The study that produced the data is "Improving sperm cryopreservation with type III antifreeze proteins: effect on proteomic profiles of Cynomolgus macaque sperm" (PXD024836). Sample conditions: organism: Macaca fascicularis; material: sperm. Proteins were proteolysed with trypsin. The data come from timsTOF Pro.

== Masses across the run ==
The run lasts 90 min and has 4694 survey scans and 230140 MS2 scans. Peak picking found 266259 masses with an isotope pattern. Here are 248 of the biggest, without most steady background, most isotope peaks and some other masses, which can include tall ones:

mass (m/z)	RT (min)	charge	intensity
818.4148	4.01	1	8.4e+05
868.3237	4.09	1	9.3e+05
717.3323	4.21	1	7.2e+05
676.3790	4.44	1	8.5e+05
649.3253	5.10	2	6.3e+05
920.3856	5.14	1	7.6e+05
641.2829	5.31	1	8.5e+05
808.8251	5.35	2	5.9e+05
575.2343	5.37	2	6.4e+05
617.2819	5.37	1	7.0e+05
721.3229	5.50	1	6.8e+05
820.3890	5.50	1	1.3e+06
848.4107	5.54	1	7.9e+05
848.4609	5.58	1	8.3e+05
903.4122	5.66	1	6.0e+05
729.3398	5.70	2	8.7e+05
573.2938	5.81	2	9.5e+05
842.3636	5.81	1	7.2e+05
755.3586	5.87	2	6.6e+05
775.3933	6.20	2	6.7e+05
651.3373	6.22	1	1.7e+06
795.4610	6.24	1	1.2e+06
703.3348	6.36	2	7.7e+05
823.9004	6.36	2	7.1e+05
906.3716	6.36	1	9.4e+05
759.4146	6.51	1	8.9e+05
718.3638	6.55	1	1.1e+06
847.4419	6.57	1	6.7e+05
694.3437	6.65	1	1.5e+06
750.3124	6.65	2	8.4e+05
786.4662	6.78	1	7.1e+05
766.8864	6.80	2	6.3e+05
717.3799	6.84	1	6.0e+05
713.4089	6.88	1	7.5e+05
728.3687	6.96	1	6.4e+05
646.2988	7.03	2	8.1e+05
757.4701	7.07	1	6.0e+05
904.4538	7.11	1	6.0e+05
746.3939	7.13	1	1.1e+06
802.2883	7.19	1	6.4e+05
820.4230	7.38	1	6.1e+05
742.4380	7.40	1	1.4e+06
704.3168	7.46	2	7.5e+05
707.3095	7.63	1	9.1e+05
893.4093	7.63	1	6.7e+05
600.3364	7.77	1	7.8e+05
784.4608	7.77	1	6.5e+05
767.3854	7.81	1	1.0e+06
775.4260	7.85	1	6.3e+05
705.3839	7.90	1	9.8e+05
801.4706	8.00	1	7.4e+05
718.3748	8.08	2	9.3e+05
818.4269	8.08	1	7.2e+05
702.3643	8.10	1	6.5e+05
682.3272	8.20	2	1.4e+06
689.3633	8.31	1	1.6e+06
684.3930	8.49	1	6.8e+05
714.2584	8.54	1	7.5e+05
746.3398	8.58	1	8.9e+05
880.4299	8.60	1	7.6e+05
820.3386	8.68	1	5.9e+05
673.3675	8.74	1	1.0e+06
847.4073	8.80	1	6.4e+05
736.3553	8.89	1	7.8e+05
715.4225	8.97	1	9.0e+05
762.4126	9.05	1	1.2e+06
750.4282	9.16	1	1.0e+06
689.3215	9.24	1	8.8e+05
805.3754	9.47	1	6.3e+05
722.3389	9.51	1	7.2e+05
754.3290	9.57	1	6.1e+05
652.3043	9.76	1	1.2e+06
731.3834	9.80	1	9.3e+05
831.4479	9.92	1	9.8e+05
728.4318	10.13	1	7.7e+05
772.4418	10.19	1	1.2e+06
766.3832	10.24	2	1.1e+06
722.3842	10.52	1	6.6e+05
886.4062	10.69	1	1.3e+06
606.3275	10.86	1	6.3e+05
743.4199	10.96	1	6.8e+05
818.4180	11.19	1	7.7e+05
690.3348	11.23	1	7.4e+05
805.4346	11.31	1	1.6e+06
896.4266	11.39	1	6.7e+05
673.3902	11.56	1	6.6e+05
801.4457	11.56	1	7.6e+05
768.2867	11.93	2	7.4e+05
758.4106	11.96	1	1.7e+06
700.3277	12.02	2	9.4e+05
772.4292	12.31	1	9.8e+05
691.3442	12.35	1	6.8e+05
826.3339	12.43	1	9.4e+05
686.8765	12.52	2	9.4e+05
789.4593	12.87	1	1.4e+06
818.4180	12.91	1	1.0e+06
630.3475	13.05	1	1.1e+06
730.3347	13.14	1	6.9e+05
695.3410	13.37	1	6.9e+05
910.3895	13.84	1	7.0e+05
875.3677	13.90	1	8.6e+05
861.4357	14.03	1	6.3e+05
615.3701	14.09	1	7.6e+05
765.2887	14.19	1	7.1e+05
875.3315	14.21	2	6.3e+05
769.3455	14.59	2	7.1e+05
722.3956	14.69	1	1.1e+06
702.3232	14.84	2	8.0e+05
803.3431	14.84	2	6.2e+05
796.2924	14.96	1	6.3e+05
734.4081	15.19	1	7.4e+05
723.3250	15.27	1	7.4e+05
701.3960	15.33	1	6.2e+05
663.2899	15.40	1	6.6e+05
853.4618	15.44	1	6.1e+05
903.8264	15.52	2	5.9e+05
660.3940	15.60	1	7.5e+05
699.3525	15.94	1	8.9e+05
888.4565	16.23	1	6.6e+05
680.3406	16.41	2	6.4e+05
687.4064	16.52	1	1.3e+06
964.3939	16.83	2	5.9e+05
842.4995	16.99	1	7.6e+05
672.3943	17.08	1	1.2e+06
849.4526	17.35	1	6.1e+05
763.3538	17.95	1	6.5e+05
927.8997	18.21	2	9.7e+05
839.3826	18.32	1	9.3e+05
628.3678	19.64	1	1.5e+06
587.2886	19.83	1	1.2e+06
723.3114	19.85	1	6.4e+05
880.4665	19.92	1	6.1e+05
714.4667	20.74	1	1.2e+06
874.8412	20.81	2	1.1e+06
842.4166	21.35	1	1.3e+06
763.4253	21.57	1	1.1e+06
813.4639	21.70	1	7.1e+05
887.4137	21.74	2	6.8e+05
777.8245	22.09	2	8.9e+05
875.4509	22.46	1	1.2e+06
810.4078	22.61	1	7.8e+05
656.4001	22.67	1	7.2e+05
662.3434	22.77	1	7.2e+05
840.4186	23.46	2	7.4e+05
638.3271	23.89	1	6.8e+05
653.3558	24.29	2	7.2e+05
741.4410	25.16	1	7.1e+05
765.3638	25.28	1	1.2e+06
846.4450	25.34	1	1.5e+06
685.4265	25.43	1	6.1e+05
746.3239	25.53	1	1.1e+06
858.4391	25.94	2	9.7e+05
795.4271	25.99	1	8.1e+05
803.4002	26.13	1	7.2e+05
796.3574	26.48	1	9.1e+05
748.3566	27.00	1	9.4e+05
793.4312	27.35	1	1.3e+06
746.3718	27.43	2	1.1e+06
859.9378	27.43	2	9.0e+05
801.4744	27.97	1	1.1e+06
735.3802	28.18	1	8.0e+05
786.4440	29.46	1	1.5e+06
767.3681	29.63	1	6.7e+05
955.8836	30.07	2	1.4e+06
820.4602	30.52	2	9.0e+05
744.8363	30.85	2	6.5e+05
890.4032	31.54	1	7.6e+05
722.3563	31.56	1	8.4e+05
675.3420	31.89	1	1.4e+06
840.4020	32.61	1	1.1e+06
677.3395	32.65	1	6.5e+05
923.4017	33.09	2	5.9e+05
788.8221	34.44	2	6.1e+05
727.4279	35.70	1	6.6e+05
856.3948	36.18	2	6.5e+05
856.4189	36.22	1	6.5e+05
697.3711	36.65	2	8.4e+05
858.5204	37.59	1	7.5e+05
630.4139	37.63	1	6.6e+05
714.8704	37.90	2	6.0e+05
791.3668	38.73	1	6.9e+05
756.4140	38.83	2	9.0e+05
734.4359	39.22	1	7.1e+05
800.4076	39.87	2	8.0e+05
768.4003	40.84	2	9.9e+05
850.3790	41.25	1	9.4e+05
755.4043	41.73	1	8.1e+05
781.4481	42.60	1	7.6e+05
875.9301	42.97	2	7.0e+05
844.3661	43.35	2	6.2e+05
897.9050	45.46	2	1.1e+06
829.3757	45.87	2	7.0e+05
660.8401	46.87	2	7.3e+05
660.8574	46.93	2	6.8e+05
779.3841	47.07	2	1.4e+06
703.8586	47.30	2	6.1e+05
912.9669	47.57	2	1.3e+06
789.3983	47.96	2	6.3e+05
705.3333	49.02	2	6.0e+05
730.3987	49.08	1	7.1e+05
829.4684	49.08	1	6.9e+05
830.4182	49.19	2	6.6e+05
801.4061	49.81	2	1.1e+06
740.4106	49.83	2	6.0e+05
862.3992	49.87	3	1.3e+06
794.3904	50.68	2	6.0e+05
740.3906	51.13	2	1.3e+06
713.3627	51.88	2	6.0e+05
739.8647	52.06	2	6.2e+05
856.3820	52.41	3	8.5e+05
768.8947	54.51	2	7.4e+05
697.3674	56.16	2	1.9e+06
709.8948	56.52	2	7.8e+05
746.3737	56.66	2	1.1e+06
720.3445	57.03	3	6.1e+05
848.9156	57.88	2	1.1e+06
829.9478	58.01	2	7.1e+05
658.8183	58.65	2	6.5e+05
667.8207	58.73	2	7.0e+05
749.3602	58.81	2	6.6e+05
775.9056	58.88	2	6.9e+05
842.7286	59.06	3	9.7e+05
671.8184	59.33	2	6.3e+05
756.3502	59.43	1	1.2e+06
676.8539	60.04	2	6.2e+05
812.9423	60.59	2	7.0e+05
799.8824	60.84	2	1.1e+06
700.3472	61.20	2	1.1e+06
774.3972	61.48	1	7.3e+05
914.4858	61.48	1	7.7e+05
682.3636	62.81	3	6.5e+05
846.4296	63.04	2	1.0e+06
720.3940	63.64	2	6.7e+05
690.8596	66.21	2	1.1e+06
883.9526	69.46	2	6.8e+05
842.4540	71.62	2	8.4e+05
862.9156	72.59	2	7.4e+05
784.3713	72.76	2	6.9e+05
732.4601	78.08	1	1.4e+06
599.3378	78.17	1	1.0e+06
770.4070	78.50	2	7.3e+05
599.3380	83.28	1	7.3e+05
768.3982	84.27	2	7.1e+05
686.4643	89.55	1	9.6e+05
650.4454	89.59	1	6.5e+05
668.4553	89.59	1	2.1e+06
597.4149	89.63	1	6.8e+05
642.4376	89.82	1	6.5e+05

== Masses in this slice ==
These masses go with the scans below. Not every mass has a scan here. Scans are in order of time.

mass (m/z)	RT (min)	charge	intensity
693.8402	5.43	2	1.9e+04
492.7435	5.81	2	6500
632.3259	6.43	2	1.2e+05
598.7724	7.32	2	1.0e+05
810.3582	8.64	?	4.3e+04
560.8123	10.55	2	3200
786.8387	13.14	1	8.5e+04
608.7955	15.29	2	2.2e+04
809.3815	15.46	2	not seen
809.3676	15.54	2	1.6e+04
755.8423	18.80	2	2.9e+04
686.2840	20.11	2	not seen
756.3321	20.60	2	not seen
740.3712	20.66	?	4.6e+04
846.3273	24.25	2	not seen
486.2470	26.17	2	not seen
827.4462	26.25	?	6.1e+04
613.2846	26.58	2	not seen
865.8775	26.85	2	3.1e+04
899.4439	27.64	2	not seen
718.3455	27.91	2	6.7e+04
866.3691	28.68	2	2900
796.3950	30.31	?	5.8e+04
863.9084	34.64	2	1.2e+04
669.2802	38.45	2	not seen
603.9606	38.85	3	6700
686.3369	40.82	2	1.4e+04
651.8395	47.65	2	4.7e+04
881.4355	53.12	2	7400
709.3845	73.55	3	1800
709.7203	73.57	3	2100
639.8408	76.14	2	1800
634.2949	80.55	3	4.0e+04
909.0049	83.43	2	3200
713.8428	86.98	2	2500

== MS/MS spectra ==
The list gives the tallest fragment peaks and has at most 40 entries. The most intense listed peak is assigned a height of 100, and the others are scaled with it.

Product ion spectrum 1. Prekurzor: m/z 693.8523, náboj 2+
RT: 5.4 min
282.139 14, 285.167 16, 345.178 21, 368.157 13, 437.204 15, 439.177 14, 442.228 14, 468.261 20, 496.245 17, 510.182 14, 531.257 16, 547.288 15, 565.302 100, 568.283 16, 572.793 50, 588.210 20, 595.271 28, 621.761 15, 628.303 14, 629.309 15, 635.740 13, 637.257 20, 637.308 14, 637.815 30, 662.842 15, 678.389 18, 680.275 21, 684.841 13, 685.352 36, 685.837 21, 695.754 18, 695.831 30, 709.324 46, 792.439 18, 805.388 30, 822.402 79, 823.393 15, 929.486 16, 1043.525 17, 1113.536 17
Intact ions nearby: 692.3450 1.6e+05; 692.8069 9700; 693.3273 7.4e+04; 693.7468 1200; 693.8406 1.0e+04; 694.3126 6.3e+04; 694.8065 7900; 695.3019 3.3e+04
Fragment matches:
y4 468.261
y5-H2O 547.288
y5 565.302
y10^2+ 572.793
b5 595.271
y11-H2O^2+ 628.303
y11^2+ 637.308
y6 678.389
parent-H2O^2+ 684.841
parent-NH3^2+ 685.352
b6 709.324
y7 792.439
b7-NH3 805.388
b7 822.402
y8 929.486
y9 1043.525
Peptide candidates:
#1 IETNHNLPPSHK (confidence 0.99)

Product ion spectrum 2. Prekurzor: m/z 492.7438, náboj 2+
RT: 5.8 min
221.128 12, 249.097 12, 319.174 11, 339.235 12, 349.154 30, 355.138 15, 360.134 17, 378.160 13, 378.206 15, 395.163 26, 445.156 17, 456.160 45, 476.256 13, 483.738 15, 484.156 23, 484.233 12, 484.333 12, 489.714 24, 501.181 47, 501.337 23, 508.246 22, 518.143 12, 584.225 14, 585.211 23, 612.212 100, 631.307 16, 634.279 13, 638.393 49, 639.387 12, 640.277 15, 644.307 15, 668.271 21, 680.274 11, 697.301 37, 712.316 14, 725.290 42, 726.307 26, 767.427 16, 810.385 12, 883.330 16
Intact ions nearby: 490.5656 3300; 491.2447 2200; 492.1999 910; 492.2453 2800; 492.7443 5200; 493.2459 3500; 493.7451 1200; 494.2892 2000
Fragment matches:
internal EHQ 395.163
a4 456.160
parent-H2O^2+ 483.738
b4 484.156
parent-NH3^2+ 484.233
y4 501.337
internal EHQL 508.246
b5 612.212
y5 638.393
a6 697.301
b6 725.290
y6 767.427
Peptide candidates:
#1 GC[Carbamidomethyl]EHQLLK (confidence 0.99)

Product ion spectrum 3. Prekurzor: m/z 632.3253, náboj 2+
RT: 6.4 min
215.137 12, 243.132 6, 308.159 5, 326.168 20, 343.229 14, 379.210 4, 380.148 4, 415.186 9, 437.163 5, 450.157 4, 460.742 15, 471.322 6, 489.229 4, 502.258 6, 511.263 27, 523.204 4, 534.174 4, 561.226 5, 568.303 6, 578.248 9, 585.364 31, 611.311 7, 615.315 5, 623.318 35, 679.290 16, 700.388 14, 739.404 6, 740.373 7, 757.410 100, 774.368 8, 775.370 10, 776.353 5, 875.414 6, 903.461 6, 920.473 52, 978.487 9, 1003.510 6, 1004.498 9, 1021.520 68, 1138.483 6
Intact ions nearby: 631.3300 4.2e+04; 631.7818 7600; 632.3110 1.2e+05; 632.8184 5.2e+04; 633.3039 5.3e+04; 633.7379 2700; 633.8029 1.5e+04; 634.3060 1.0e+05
Fragment matches:
a2 215.137
b2 243.132
b3-H2O 326.168
y3 343.229
y7^2+ 379.210
internal GN[Deamidated]NK 415.186
internal TYGN[Deamidated] 437.163
internal YGN[Deamidated]N 450.157
y8^2+ 460.742
y4 471.322
b4-H2O 489.229
y9-H2O^2+ 502.258
y9^2+ 511.263
y5 585.364
parent-H2O^2+ 623.318
b6 679.290
y6 700.388
y7 757.410
y8 920.473
y9-H2O 1003.510
y9-NH3 1004.498
y9 1021.520
Peptide candidates:
#1 EITYGN[Deamidated]NKPVK (confidence 0.98)

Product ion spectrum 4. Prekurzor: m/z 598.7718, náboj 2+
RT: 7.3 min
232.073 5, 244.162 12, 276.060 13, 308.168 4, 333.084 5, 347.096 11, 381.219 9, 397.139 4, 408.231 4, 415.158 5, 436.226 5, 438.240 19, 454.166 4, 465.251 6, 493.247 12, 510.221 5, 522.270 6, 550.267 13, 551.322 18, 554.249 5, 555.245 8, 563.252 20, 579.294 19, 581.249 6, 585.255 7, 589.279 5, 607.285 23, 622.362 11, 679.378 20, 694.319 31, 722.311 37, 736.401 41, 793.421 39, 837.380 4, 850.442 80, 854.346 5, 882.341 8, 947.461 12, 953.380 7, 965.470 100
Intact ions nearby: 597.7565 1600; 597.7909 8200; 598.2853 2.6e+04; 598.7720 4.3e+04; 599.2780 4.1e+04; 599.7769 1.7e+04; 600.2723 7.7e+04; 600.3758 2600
Fragment matches:
b2 232.073
y2 244.162
internal C[Carbamidomethyl]D 276.060
internal LGH 308.168
internal C[Carbamidomethyl]DG 333.084
b3 347.096
y3 381.219
y4 438.240
y5 551.322
y12-H2O^2+ 554.249
y12^2+ 563.252
y6 622.362
y7 679.378
y8 736.401
y9 793.421
y10 850.442
y11-H2O 947.461
b11 953.380
y11 965.470
Peptide candidates:
#1 AC[Carbamidomethyl]DGGGGALGHPK (confidence 0.99)

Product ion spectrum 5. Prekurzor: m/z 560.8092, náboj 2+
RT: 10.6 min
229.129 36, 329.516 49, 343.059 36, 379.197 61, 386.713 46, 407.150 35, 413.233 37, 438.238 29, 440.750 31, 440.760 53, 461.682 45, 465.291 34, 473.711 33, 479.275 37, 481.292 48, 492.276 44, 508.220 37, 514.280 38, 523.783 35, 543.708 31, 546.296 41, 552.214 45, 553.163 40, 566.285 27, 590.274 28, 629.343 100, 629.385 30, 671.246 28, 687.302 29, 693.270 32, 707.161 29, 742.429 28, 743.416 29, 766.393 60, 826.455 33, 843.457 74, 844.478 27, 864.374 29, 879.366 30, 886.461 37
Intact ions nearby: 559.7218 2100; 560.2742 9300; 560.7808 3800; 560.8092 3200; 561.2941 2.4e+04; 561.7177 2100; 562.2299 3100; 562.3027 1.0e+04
Fragment matches:
y3 379.197
b8-H2O^2+ 413.233
y4 492.276
b6 629.343
b7 742.429
y6 766.393
b8 843.457
Peptide candidates:
#1 AGLLHHLTMK (confidence 0.25)

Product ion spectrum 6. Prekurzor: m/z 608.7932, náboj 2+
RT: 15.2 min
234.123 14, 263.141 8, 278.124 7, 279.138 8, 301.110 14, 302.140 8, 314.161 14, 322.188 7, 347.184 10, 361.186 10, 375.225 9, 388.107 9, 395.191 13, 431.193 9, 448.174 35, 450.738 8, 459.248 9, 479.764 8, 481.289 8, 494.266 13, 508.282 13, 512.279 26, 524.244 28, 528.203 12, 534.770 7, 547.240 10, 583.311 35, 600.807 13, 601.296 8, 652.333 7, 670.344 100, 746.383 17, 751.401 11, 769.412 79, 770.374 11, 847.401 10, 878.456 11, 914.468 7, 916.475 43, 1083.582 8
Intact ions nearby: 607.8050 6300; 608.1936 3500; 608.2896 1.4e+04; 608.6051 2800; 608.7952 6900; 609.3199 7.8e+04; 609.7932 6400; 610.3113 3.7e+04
Fragment matches:
b3 301.110
y3 375.225
b4 448.174
y4-H2O 494.266
y4 512.279
b5 547.240
y5 583.311
y6-H2O 652.333
y6 670.344
y7-H2O 751.401
y7 769.412
y8 916.475
Peptide candidates:
#1 ADNFVSAHLDK (confidence 0.99)

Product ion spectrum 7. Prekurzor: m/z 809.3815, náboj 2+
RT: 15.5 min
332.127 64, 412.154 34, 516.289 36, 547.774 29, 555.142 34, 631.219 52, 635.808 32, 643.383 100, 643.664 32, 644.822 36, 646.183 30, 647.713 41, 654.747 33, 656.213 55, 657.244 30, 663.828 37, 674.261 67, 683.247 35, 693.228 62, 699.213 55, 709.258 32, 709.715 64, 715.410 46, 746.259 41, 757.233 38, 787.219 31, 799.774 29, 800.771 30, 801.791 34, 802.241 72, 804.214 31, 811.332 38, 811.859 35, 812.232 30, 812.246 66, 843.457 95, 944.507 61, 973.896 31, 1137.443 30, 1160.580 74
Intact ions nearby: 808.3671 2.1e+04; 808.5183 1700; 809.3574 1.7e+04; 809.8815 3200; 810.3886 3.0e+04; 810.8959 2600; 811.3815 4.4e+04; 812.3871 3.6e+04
Fragment matches:
y5 643.383
y11^2+ 644.822
b6 674.261
y7 843.457
y8 944.507
y10 1160.580
Peptide candidates:
#1 EEAQSETEAQVLQR (confidence 0.90)

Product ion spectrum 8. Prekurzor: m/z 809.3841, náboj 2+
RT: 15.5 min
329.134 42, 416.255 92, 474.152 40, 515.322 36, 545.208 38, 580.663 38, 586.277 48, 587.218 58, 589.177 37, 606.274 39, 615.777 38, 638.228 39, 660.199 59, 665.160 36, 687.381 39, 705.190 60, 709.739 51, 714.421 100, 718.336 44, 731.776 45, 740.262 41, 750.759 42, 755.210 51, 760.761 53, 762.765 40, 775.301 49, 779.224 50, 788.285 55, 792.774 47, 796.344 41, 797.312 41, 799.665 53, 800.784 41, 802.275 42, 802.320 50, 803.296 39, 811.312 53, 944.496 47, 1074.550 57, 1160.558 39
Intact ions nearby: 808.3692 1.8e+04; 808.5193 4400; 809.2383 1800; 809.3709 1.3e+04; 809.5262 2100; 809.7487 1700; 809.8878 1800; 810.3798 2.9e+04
Fragment matches:
y3 416.255
y4 515.322
y6 714.421
b7 775.301
Peptide candidates:
#1 EEAQSETEAQVLQR (confidence 0.90)

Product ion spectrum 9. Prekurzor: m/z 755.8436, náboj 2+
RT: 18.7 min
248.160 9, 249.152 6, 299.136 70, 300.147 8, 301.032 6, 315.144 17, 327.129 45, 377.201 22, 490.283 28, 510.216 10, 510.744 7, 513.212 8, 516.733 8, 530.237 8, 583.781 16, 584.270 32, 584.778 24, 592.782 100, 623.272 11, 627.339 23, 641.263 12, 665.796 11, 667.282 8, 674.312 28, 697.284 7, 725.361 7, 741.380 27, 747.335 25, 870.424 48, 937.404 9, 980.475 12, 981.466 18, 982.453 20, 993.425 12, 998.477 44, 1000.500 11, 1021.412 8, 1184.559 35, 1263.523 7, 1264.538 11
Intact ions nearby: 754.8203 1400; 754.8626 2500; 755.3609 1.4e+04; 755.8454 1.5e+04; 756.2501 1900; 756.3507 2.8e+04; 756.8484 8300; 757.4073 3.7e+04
Fragment matches:
y2 248.160
a2 299.136
internal WQ 315.144
b2 327.129
y3 377.201
y4 490.283
b3 513.212
y9-H2O^2+ 583.781
y9-NH3^2+ 584.270
y9^2+ 592.782
b9-H2O^2+ 623.272
y5 627.339
b4 641.263
y10-NH3^2+ 665.796
y10^2+ 674.312
y6 741.380
parent-NH3^2+ 747.335
y7 870.424
y8-H2O 980.475
y8-NH3 981.466
y8 998.477
b7 1021.412
y9 1184.559
b9 1263.523
Peptide candidates:
#1 YYWQENHLETK (confidence 0.99)

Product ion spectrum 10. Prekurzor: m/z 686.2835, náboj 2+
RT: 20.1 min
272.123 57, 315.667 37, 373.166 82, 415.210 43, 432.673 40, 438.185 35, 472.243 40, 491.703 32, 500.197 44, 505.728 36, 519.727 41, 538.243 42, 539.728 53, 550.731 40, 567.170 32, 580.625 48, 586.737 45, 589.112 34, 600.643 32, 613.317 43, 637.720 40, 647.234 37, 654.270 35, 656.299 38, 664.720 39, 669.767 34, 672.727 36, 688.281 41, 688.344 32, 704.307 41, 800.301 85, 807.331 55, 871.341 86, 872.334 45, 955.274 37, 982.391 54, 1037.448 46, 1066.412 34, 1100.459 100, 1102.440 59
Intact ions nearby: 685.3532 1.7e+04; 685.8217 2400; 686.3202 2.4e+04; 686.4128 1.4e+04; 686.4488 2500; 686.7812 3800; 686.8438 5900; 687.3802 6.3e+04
Fragment matches:
b3 272.123
b4 373.166
y8-NH3^2+ 491.703
y8^2+ 500.197
y4 538.243
y9^2+ 550.731
y6 800.301
y7 871.341
y8-NH3 982.391
y9 1100.459
Peptide candidates:
#1 DGVTQAM[Oxidation]DEFDK (confidence 0.90)

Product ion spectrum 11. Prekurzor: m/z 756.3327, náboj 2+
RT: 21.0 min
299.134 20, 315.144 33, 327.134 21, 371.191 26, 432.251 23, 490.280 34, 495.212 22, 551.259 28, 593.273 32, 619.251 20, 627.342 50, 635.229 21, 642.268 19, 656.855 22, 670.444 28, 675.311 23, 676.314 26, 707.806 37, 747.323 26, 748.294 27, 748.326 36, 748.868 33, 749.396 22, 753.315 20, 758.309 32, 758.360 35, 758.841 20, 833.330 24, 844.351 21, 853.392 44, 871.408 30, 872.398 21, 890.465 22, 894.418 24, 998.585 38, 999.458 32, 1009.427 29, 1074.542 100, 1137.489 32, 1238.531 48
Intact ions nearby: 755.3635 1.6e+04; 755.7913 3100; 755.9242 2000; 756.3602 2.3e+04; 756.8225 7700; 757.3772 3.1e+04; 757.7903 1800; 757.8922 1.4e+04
Against scan 9, the neutral mass is about 0.98 Da heavier. Shared peaks include that scan's b2, y4 and y5. Moved by the same mass, divided by the ion's charge: scan 9's y7 to 871.408, y8 to 999.458, y9^2+ to 593.273.
Fragment matches:
a2 299.134
b2 327.134
y4 490.280
internal EN[Deamidated]HL 495.212
y9^2+ 593.273
y5 627.342
parent-H2O^2+ 747.323
y7-H2O 853.392
y7 871.408
y8 999.458
Peptide candidates:
#1 YYWQEN[Deamidated]HLETK (confidence 0.98)

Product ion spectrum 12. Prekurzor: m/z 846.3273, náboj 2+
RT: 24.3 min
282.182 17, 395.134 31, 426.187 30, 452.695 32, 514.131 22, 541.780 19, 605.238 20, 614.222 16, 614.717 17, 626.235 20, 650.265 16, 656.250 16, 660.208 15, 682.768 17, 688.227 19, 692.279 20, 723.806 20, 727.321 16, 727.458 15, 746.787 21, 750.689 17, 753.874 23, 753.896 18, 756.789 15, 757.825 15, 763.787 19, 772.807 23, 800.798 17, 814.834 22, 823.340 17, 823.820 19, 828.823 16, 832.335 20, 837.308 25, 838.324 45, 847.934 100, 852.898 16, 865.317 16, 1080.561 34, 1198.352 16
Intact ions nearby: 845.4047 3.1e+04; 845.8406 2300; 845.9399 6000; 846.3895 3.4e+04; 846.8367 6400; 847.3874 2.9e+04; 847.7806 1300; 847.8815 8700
Fragment matches: none
Peptide candidates: no reliable match

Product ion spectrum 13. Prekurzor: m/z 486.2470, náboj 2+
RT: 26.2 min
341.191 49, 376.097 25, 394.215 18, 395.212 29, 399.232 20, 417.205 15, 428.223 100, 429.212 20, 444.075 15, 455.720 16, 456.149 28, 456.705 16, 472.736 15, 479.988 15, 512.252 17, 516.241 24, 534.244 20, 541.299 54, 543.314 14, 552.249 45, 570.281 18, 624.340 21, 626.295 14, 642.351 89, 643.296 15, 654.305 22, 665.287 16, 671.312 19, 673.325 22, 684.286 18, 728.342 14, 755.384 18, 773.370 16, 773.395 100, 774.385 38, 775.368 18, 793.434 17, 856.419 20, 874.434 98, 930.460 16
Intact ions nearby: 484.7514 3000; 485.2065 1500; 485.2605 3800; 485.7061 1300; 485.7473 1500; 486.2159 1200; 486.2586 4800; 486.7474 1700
Fragment matches:
y3 341.191
y4 428.223
y8-NH3^2+ 429.212
y5 541.299
y6-H2O 624.340
y6 642.351
y7-H2O 755.384
y7 773.395
y8-H2O 856.419
y8 874.434
Peptide candidates:
#1 PTMTLSHGK (confidence 0.99)

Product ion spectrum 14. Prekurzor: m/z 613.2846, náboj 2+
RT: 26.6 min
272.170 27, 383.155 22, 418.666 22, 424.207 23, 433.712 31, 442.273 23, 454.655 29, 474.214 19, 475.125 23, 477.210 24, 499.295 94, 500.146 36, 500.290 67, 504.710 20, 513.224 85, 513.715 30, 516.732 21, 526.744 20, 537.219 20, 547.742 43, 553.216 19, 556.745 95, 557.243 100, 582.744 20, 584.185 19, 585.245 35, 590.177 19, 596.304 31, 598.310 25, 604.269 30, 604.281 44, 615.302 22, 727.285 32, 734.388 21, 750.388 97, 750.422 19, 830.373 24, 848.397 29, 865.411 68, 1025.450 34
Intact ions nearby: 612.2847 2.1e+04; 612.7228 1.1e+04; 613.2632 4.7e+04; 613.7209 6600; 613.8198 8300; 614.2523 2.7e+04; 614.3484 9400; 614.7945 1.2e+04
Fragment matches:
y2 272.170
y8-H2O^2+ 424.207
y4 442.273
y5 499.295
y9-NH3^2+ 504.710
y9^2+ 513.224
y10-H2O^2+ 547.742
y10^2+ 556.745
y10^2+ isotope 557.243
y6-NH3 596.304
parent-H2O^2+ 604.281
b6 727.285
y7 750.388
y8-NH3 848.397
y8 865.411
y9 1025.450
Peptide candidates:
#1 LSC[Carbamidomethyl]DHNGGLPR (confidence 0.99)

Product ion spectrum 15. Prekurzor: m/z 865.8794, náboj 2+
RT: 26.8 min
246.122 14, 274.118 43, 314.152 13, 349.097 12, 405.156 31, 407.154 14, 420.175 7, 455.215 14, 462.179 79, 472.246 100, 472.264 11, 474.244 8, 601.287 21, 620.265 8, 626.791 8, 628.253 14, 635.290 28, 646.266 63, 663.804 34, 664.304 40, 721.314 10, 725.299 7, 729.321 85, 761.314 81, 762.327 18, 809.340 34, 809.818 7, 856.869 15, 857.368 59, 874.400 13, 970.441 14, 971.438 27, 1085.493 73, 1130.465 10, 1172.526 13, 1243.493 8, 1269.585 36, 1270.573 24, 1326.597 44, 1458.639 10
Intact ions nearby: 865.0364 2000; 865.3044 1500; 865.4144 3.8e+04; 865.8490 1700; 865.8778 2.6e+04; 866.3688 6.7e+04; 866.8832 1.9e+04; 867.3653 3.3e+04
Fragment matches:
a2 246.122
b2 274.118
internal C[Carbamidomethyl]MG 349.097
b3 405.156
y4-NH3 455.215
b4 462.179
y4 472.246
y5 601.287
b6-H2O 628.253
y11^2+ 635.290
b6 646.266
y12^2+ 663.804
y12^2+ isotope 664.304
b7-H2O 725.299
y13^2+ 729.321
y6 761.314
y14^2+ 809.340
parent-H2O^2+ 856.869
y7 874.400
b9 970.441
y9 1085.493
b10 1130.465
y10 1172.526
y11 1269.585
y12 1326.597
Peptide candidates:
#1 LC[Carbamidomethyl]MGPSPNLC[Carbamidomethyl]EPNNK (confidence 0.99)

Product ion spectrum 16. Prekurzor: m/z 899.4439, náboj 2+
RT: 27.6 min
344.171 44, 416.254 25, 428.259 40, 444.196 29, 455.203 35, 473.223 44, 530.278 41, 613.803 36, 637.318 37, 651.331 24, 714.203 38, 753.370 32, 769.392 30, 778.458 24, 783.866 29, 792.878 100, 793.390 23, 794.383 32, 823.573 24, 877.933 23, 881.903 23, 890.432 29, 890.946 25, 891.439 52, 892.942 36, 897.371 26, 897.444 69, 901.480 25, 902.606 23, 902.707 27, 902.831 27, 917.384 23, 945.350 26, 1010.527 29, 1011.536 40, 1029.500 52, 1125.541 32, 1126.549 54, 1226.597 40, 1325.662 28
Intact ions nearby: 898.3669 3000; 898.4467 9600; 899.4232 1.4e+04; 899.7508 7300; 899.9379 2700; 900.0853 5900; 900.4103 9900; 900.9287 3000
Fragment matches:
y3 416.254
b4-H2O 455.203
b4 473.223
y10^2+ 613.803
y6 769.392
y13-NH3^2+ 783.866
parent-H2O^2+ 890.432
y7 897.444
y8 1010.527
b9 1029.500
y9 1125.541
y10 1226.597
y11 1325.662
Peptide candidates:
#1 TIEEVTDLQTDHQLR (confidence 0.90)

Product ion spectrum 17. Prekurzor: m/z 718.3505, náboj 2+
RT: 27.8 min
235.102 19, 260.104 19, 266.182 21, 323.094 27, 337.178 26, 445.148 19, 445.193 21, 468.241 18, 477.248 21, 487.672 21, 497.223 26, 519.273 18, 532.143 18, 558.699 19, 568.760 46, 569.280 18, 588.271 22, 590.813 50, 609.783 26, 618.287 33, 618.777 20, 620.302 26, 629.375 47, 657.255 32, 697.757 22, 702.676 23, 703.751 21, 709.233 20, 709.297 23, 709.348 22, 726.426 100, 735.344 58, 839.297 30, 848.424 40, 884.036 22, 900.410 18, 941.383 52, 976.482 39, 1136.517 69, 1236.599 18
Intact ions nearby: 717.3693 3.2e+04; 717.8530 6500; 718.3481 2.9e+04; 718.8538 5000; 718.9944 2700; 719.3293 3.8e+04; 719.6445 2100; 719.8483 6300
Fragment matches:
y5 519.273
y10^2+ 568.760
b5 588.271
y11-NH3^2+ 609.783
y11^2+ 618.287
parent-H2O^2+ 709.348
y7 735.344
y8 848.424
b8-NH3 900.410
y9 976.482
y10 1136.517
Peptide candidates:
#1 SIVC[Carbamidomethyl]QIDTVEGSK (confidence 0.90)

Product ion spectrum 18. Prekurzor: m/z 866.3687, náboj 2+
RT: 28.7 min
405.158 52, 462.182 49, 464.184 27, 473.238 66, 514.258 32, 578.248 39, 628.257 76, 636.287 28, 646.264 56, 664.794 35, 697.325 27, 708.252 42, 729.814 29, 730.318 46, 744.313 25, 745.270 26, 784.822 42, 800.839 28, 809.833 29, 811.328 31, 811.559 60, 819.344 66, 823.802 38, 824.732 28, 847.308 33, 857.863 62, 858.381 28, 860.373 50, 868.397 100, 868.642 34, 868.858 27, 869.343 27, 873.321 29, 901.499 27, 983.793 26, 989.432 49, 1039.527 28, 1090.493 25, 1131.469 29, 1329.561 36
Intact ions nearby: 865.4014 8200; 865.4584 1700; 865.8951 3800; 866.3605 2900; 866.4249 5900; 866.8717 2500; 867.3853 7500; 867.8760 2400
Relative to scan 15, this peptide measures about 0.98 Da heavier. The peaks in common include that scan's b3, b4 and b6. Shifted by that mass, divided by the ion's charge: that scan's y13^2+ to 729.814, y14^2+ to 809.833.
Fragment matches:
b3 405.158
b4 462.182
y4 473.238
y10-H2O^2+ 578.248
b6-H2O 628.257
b6 646.264
y13^2+ 729.814
y13^2+ isotope 730.318
y6-H2O 744.313
y6-NH3 745.270
y14-H2O^2+ 800.839
y14^2+ 809.833
parent-NH3^2+ 857.863
y7-NH3 858.381
y8 989.432
Peptide candidates:
#1 LC[Carbamidomethyl]MGPSPNLC[Carbamidomethyl]EPNN[Deamidated]K (confidence 0.50)
#2 LC[Carbamidomethyl]MGPSPNLC[Carbamidomethyl]EPN[Deamidated]NK (confidence 0.35)
Too few site-determining ions to place the modification firmly.

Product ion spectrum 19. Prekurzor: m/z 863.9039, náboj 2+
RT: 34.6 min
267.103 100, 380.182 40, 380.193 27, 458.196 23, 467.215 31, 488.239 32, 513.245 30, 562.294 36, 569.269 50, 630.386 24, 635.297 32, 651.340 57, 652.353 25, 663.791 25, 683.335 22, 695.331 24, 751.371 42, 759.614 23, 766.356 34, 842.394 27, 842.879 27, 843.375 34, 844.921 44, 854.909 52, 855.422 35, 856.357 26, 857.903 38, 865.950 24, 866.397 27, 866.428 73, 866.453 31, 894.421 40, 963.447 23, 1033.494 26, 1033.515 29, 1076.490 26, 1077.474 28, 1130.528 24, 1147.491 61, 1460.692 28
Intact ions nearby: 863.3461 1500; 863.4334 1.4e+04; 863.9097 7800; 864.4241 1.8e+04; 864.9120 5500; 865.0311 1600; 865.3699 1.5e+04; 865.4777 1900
Fragment matches:
b2 267.103
b3 380.193
b4 467.215
b5-H2O 562.294
y4 569.269
b6 651.340
b7 766.356
a9 866.428
b9 894.421
y10 1147.491
y13 1460.692
Peptide candidates:
#1 HEISLADAGTYYC[Carbamidomethyl]VK (confidence 0.90)

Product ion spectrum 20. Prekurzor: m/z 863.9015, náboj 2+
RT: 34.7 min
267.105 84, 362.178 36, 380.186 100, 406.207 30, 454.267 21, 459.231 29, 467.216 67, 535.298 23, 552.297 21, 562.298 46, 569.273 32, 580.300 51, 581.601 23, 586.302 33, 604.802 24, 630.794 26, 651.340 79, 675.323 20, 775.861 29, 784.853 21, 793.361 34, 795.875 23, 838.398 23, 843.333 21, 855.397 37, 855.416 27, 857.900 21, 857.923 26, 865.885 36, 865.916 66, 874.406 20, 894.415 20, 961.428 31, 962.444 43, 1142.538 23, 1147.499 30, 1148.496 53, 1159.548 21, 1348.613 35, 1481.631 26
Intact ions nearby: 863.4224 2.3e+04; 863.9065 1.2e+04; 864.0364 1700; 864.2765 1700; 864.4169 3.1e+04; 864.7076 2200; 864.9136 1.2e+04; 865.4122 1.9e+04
Same precursor as scan 19 and at about the same time. The peaks in common include that scan's b2, b3, b4, b6, b9, y4 and y10.
Fragment matches:
b2 267.105
b3-H2O 362.178
b3 380.186
y3 406.207
b4 467.216
b5-H2O 562.298
y4 569.273
b5 580.300
y11^2+ 630.794
b6 651.340
parent-NH3^2+ 855.397
b9 894.415
y8 961.428
y10 1147.499
b13 1481.631
Peptide candidates:
#1 HEISLADAGTYYC[Carbamidomethyl]VK (confidence 0.99)

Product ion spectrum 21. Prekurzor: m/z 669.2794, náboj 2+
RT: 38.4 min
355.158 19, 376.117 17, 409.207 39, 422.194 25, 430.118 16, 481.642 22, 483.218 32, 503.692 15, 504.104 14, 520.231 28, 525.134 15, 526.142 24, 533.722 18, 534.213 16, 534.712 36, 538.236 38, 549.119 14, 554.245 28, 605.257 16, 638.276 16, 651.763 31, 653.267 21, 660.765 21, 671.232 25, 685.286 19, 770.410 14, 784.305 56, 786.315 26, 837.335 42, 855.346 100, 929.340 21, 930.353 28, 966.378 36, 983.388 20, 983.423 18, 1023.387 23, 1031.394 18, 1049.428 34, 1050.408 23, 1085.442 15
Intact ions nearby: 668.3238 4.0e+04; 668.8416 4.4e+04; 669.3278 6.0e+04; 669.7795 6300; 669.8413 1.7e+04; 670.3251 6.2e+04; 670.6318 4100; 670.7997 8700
Fragment matches:
b4 355.158
y3 409.207
b5 483.218
y4-H2O 520.231
y9^2+ 533.722
y4 538.236
b6 554.245
y5 653.267
parent-NH3^2+ 660.765
b7 685.286
y6 784.305
y7-H2O 837.335
y7 855.346
b9 929.340
y8-NH3 966.378
y8 983.423
y9-NH3 1049.428
Peptide candidates:
#1 DGVT[Dehydrated]QAMDEFDK (confidence 0.35)
#2 D[Dehydrated]GVTQAMDEFDK (confidence 0.05)
Too few site-determining ions to place the modification firmly.

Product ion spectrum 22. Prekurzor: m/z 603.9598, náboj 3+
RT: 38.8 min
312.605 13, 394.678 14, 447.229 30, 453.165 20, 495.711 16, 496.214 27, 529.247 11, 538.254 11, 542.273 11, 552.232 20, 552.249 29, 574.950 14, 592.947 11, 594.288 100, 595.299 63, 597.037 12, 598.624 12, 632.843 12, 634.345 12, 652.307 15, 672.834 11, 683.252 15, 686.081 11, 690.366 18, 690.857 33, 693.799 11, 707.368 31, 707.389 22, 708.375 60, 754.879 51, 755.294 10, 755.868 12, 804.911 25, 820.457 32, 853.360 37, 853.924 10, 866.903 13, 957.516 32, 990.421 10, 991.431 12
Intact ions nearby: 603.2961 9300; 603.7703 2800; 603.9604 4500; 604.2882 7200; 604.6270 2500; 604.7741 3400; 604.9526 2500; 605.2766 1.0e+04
Fragment matches:
y4 447.229
internal EDHA 453.165
b9^2+ 495.711
b10^2+ 552.249
y15^3+ 574.950
y5 594.288
y11^2+ 632.843
b6 683.252
y12^2+ 690.366
y6 707.389
y13^2+ 754.879
y7 820.457
b8 853.360
y8 957.516
b9 990.421
b9 isotope 991.431
Peptide candidates:
#1 SDVEDHAVHLLFSANR (confidence 0.99)

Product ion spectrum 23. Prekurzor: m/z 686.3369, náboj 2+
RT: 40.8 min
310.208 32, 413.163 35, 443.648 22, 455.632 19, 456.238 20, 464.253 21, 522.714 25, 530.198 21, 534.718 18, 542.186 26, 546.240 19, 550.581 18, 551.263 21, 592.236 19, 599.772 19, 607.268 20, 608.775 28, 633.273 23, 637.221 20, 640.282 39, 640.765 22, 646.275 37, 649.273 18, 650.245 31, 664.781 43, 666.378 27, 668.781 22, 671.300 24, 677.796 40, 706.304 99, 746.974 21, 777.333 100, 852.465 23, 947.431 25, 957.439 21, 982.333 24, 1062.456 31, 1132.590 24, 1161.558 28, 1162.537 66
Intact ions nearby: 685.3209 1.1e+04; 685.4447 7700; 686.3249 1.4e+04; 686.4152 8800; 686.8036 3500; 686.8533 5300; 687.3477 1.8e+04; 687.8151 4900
Fragment matches:
b3 310.208
internal APED 413.163
b5-H2O 464.253
y5-NH3 592.236
b7 666.378
y6 706.304
y7 777.333
y9 947.431
y10 1062.456
y11 1161.558
Peptide candidates:
#1 PIVDGLAPEDMSK (confidence 0.55)

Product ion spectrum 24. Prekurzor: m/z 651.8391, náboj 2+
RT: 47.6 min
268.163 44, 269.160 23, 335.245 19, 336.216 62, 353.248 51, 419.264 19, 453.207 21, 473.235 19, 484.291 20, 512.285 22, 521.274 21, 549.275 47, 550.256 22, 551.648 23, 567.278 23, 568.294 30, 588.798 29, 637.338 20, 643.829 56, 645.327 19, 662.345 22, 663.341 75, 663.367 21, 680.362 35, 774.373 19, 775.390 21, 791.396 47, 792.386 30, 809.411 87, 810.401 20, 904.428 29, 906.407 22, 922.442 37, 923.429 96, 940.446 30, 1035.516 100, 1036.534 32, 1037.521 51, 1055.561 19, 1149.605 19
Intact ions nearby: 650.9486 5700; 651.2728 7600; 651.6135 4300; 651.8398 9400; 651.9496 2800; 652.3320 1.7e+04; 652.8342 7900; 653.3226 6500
Fragment matches:
b3 268.163
y7-NH3^2+ 453.207
a5 484.291
b5 512.285
y4-H2O 549.275
y4-NH3 550.256
y4 567.278
y5-H2O 662.345
y5-NH3 663.341
y5 680.362
y6-NH3 774.373
y6 791.396
y7-H2O 904.428
y7 922.442
y8 1035.516
Peptide candidates:
#1 GPILME[Dehydrated]LQTYR (confidence 0.85)

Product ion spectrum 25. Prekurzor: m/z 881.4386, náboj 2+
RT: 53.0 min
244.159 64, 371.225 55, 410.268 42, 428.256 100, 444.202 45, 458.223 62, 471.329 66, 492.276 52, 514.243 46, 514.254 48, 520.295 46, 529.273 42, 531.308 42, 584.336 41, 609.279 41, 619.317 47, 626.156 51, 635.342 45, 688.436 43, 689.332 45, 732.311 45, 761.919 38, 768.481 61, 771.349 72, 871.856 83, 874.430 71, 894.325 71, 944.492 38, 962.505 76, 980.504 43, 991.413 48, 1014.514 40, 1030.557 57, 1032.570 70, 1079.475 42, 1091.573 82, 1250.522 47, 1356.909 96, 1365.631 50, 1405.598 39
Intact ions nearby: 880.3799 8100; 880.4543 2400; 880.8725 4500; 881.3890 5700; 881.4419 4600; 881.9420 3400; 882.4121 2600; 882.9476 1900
Fragment matches:
b5 514.254
y6 688.436
y8 962.505
Peptide candidates:
#1 GLVEDSAQNC[Carbamidomethyl]FALIPK (confidence 0.55)

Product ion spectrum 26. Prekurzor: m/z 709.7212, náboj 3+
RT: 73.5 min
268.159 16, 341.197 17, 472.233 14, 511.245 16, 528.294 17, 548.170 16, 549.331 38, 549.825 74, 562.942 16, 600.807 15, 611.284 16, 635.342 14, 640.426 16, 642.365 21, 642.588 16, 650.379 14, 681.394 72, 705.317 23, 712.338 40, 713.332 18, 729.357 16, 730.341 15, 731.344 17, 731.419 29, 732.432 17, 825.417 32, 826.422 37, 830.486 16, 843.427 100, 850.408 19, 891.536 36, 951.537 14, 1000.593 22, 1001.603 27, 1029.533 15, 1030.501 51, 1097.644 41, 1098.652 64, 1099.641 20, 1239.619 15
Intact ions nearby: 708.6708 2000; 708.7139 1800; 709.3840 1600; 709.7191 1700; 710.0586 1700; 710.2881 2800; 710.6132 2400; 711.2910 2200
Fragment matches:
internal QTEL 472.233
y10^2+ 549.331
y11^2+ 642.365
b7-H2O 712.338
b7 730.341
b7 isotope 731.344
y6 731.419
b8-H2O 825.417
b8-H2O isotope 826.422
y7 830.486
b8 843.427
y9 1000.593
y9 isotope 1001.603
y10 1097.644
y10 isotope 1098.652
Peptide candidates:
#1 HGVSYVSLWPGIVQTELLK selected as M+1 (confidence 0.90)

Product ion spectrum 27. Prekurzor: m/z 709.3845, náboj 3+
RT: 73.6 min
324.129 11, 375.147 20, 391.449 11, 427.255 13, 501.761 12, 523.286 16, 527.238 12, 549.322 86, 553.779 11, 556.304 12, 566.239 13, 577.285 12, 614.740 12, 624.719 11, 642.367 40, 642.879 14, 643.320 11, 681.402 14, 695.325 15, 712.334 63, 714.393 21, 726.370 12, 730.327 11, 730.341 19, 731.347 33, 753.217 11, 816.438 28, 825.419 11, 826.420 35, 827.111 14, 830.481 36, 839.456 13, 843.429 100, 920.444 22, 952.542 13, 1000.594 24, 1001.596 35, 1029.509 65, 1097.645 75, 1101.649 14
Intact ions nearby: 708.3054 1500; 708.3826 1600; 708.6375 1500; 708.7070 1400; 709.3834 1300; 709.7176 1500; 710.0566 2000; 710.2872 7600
Fragment matches:
y10^2+ 549.322
y11^2+ 642.367
b6 643.320
b7-H2O 712.334
y6-NH3 714.393
b7 730.341
b8-H2O 825.419
y7 830.481
b8 843.429
y9 1000.594
b9 1029.509
y10 1097.645
Peptide candidates:
#1 HGVSYVSLWPGIVQTELLK (confidence 0.90)

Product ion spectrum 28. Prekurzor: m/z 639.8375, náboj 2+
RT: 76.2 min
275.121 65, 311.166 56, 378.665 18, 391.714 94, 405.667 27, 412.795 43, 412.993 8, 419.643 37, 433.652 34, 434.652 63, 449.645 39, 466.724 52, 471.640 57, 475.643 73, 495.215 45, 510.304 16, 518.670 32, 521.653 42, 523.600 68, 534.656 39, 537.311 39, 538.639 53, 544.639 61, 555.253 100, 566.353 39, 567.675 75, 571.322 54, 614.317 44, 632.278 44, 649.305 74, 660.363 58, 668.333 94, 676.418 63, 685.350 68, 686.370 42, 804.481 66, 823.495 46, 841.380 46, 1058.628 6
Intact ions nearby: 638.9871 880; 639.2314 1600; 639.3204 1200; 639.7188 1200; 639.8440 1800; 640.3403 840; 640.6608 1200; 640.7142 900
Fragment matches:
y4 537.311
b7-NH3 668.333
b7 685.350
Peptide candidates:
#1 SSLSPGRGKDFK (confidence 0.40)

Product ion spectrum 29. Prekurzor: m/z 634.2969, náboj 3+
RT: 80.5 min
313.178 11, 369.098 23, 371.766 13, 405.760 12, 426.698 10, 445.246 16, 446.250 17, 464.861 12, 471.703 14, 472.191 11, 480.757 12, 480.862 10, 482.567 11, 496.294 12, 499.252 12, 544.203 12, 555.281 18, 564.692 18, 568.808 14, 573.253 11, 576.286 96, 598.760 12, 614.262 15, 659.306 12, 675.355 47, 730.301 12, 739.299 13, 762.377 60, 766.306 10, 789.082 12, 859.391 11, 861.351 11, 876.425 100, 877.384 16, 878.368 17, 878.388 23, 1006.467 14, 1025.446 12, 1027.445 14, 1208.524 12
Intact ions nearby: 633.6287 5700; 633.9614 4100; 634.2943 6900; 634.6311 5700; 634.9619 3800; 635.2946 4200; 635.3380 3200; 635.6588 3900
Fragment matches:
y7^2+ 426.698
y10^2+ 576.286
y6 739.299
b8-NH3 861.351
b8 878.388
Peptide candidates:
#1 TTGYPQTEGLLGDC[Carbamidomethyl]M[Oxidation]LK selected as M+1 (confidence 0.35)

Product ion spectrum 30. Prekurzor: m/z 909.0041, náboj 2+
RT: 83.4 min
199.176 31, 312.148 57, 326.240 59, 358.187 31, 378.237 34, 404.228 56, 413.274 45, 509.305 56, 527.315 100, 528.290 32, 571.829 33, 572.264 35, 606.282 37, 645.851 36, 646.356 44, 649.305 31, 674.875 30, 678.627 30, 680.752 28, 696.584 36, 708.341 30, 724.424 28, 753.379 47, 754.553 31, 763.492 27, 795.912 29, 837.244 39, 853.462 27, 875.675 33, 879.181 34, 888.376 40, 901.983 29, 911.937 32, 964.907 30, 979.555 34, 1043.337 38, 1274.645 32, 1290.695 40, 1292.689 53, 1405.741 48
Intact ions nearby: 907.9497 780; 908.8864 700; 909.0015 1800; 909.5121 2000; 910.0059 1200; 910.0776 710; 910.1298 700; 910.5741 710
Fragment matches:
a2 199.176
b3 326.240
y3 404.228
b4 413.274
b5-H2O 509.305
b5 527.315
y11^2+ 645.851
y11^2+ isotope 646.356
y6 753.379
y14^2+ 795.912
y8 979.555
y11 1290.695
Peptide candidates:
#1 IIVSNPVDILSYVAWK (confidence 0.90)

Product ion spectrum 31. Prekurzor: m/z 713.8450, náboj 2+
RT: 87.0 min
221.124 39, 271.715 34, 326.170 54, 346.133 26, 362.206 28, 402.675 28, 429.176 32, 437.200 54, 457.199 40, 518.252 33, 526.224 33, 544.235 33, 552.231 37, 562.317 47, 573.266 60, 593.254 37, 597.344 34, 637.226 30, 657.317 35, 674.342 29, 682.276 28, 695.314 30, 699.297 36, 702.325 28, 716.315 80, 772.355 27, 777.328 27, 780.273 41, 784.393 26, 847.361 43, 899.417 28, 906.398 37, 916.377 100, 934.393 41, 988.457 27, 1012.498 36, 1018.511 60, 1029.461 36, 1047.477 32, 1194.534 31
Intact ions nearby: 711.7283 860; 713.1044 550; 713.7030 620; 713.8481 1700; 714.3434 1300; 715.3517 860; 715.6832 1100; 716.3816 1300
Fragment matches:
internal PLD 326.170
y3-H2O 362.206
y5-H2O 562.317
b6-NH3 699.297
b6 716.315
b7 847.361
a8 906.398
b8-H2O 916.377
b8 934.393
b9-H2O 1029.461
b9 1047.477
b10 1194.534
Peptide candidates:
#1 FNEPLDMSLFTL (confidence 0.85)

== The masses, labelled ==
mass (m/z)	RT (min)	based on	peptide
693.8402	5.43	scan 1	IETNHNLPPSHK
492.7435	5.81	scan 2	GC[Carbamidomethyl]EHQLLK
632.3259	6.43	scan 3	EITYGN[Deamidated]NKPVK
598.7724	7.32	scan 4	AC[Carbamidomethyl]DGGGGALGHPK
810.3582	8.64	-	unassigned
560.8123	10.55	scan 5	AGLLHHLTMK (only a guess)
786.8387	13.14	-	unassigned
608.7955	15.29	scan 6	ADNFVSAHLDK
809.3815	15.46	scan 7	EEAQSETEAQVLQR
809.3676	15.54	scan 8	EEAQSETEAQVLQR
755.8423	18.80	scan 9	YYWQENHLETK
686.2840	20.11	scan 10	DGVTQAM[Oxidation]DEFDK
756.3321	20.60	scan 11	YYWQEN[Deamidated]HLETK
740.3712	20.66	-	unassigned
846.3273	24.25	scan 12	unassigned
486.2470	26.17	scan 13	PTMTLSHGK
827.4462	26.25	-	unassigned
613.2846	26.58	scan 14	LSC[Carbamidomethyl]DHNGGLPR
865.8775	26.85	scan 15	LC[Carbamidomethyl]MGPSPNLC[Carbamidomethyl]EPNNK
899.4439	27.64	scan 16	TIEEVTDLQTDHQLR
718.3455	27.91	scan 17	SIVC[Carbamidomethyl]QIDTVEGSK
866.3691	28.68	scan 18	LC[Carbamidomethyl]MGPSPNLC[Carbamidomethyl]EPNN[Deamidated]K (site uncertain)
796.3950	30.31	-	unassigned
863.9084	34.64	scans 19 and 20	HEISLADAGTYYC[Carbamidomethyl]VK
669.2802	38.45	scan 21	DGVT[Dehydrated]QAMDEFDK (only a guess)
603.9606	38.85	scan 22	SDVEDHAVHLLFSANR
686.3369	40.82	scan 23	PIVDGLAPEDMSK (uncertain)
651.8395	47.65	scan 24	GPILME[Dehydrated]LQTYR
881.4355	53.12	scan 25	GLVEDSAQNC[Carbamidomethyl]FALIPK (uncertain)
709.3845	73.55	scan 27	HGVSYVSLWPGIVQTELLK
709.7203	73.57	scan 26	HGVSYVSLWPGIVQTELLK selected as M+1
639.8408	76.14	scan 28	SSLSPGRGKDFK (only a guess)
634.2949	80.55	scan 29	TTGYPQTEGLLGDC[Carbamidomethyl]M[Oxidation]LK selected as M+1 (only a guess)
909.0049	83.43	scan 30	IIVSNPVDILSYVAWK
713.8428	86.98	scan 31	FNEPLDMSLFTL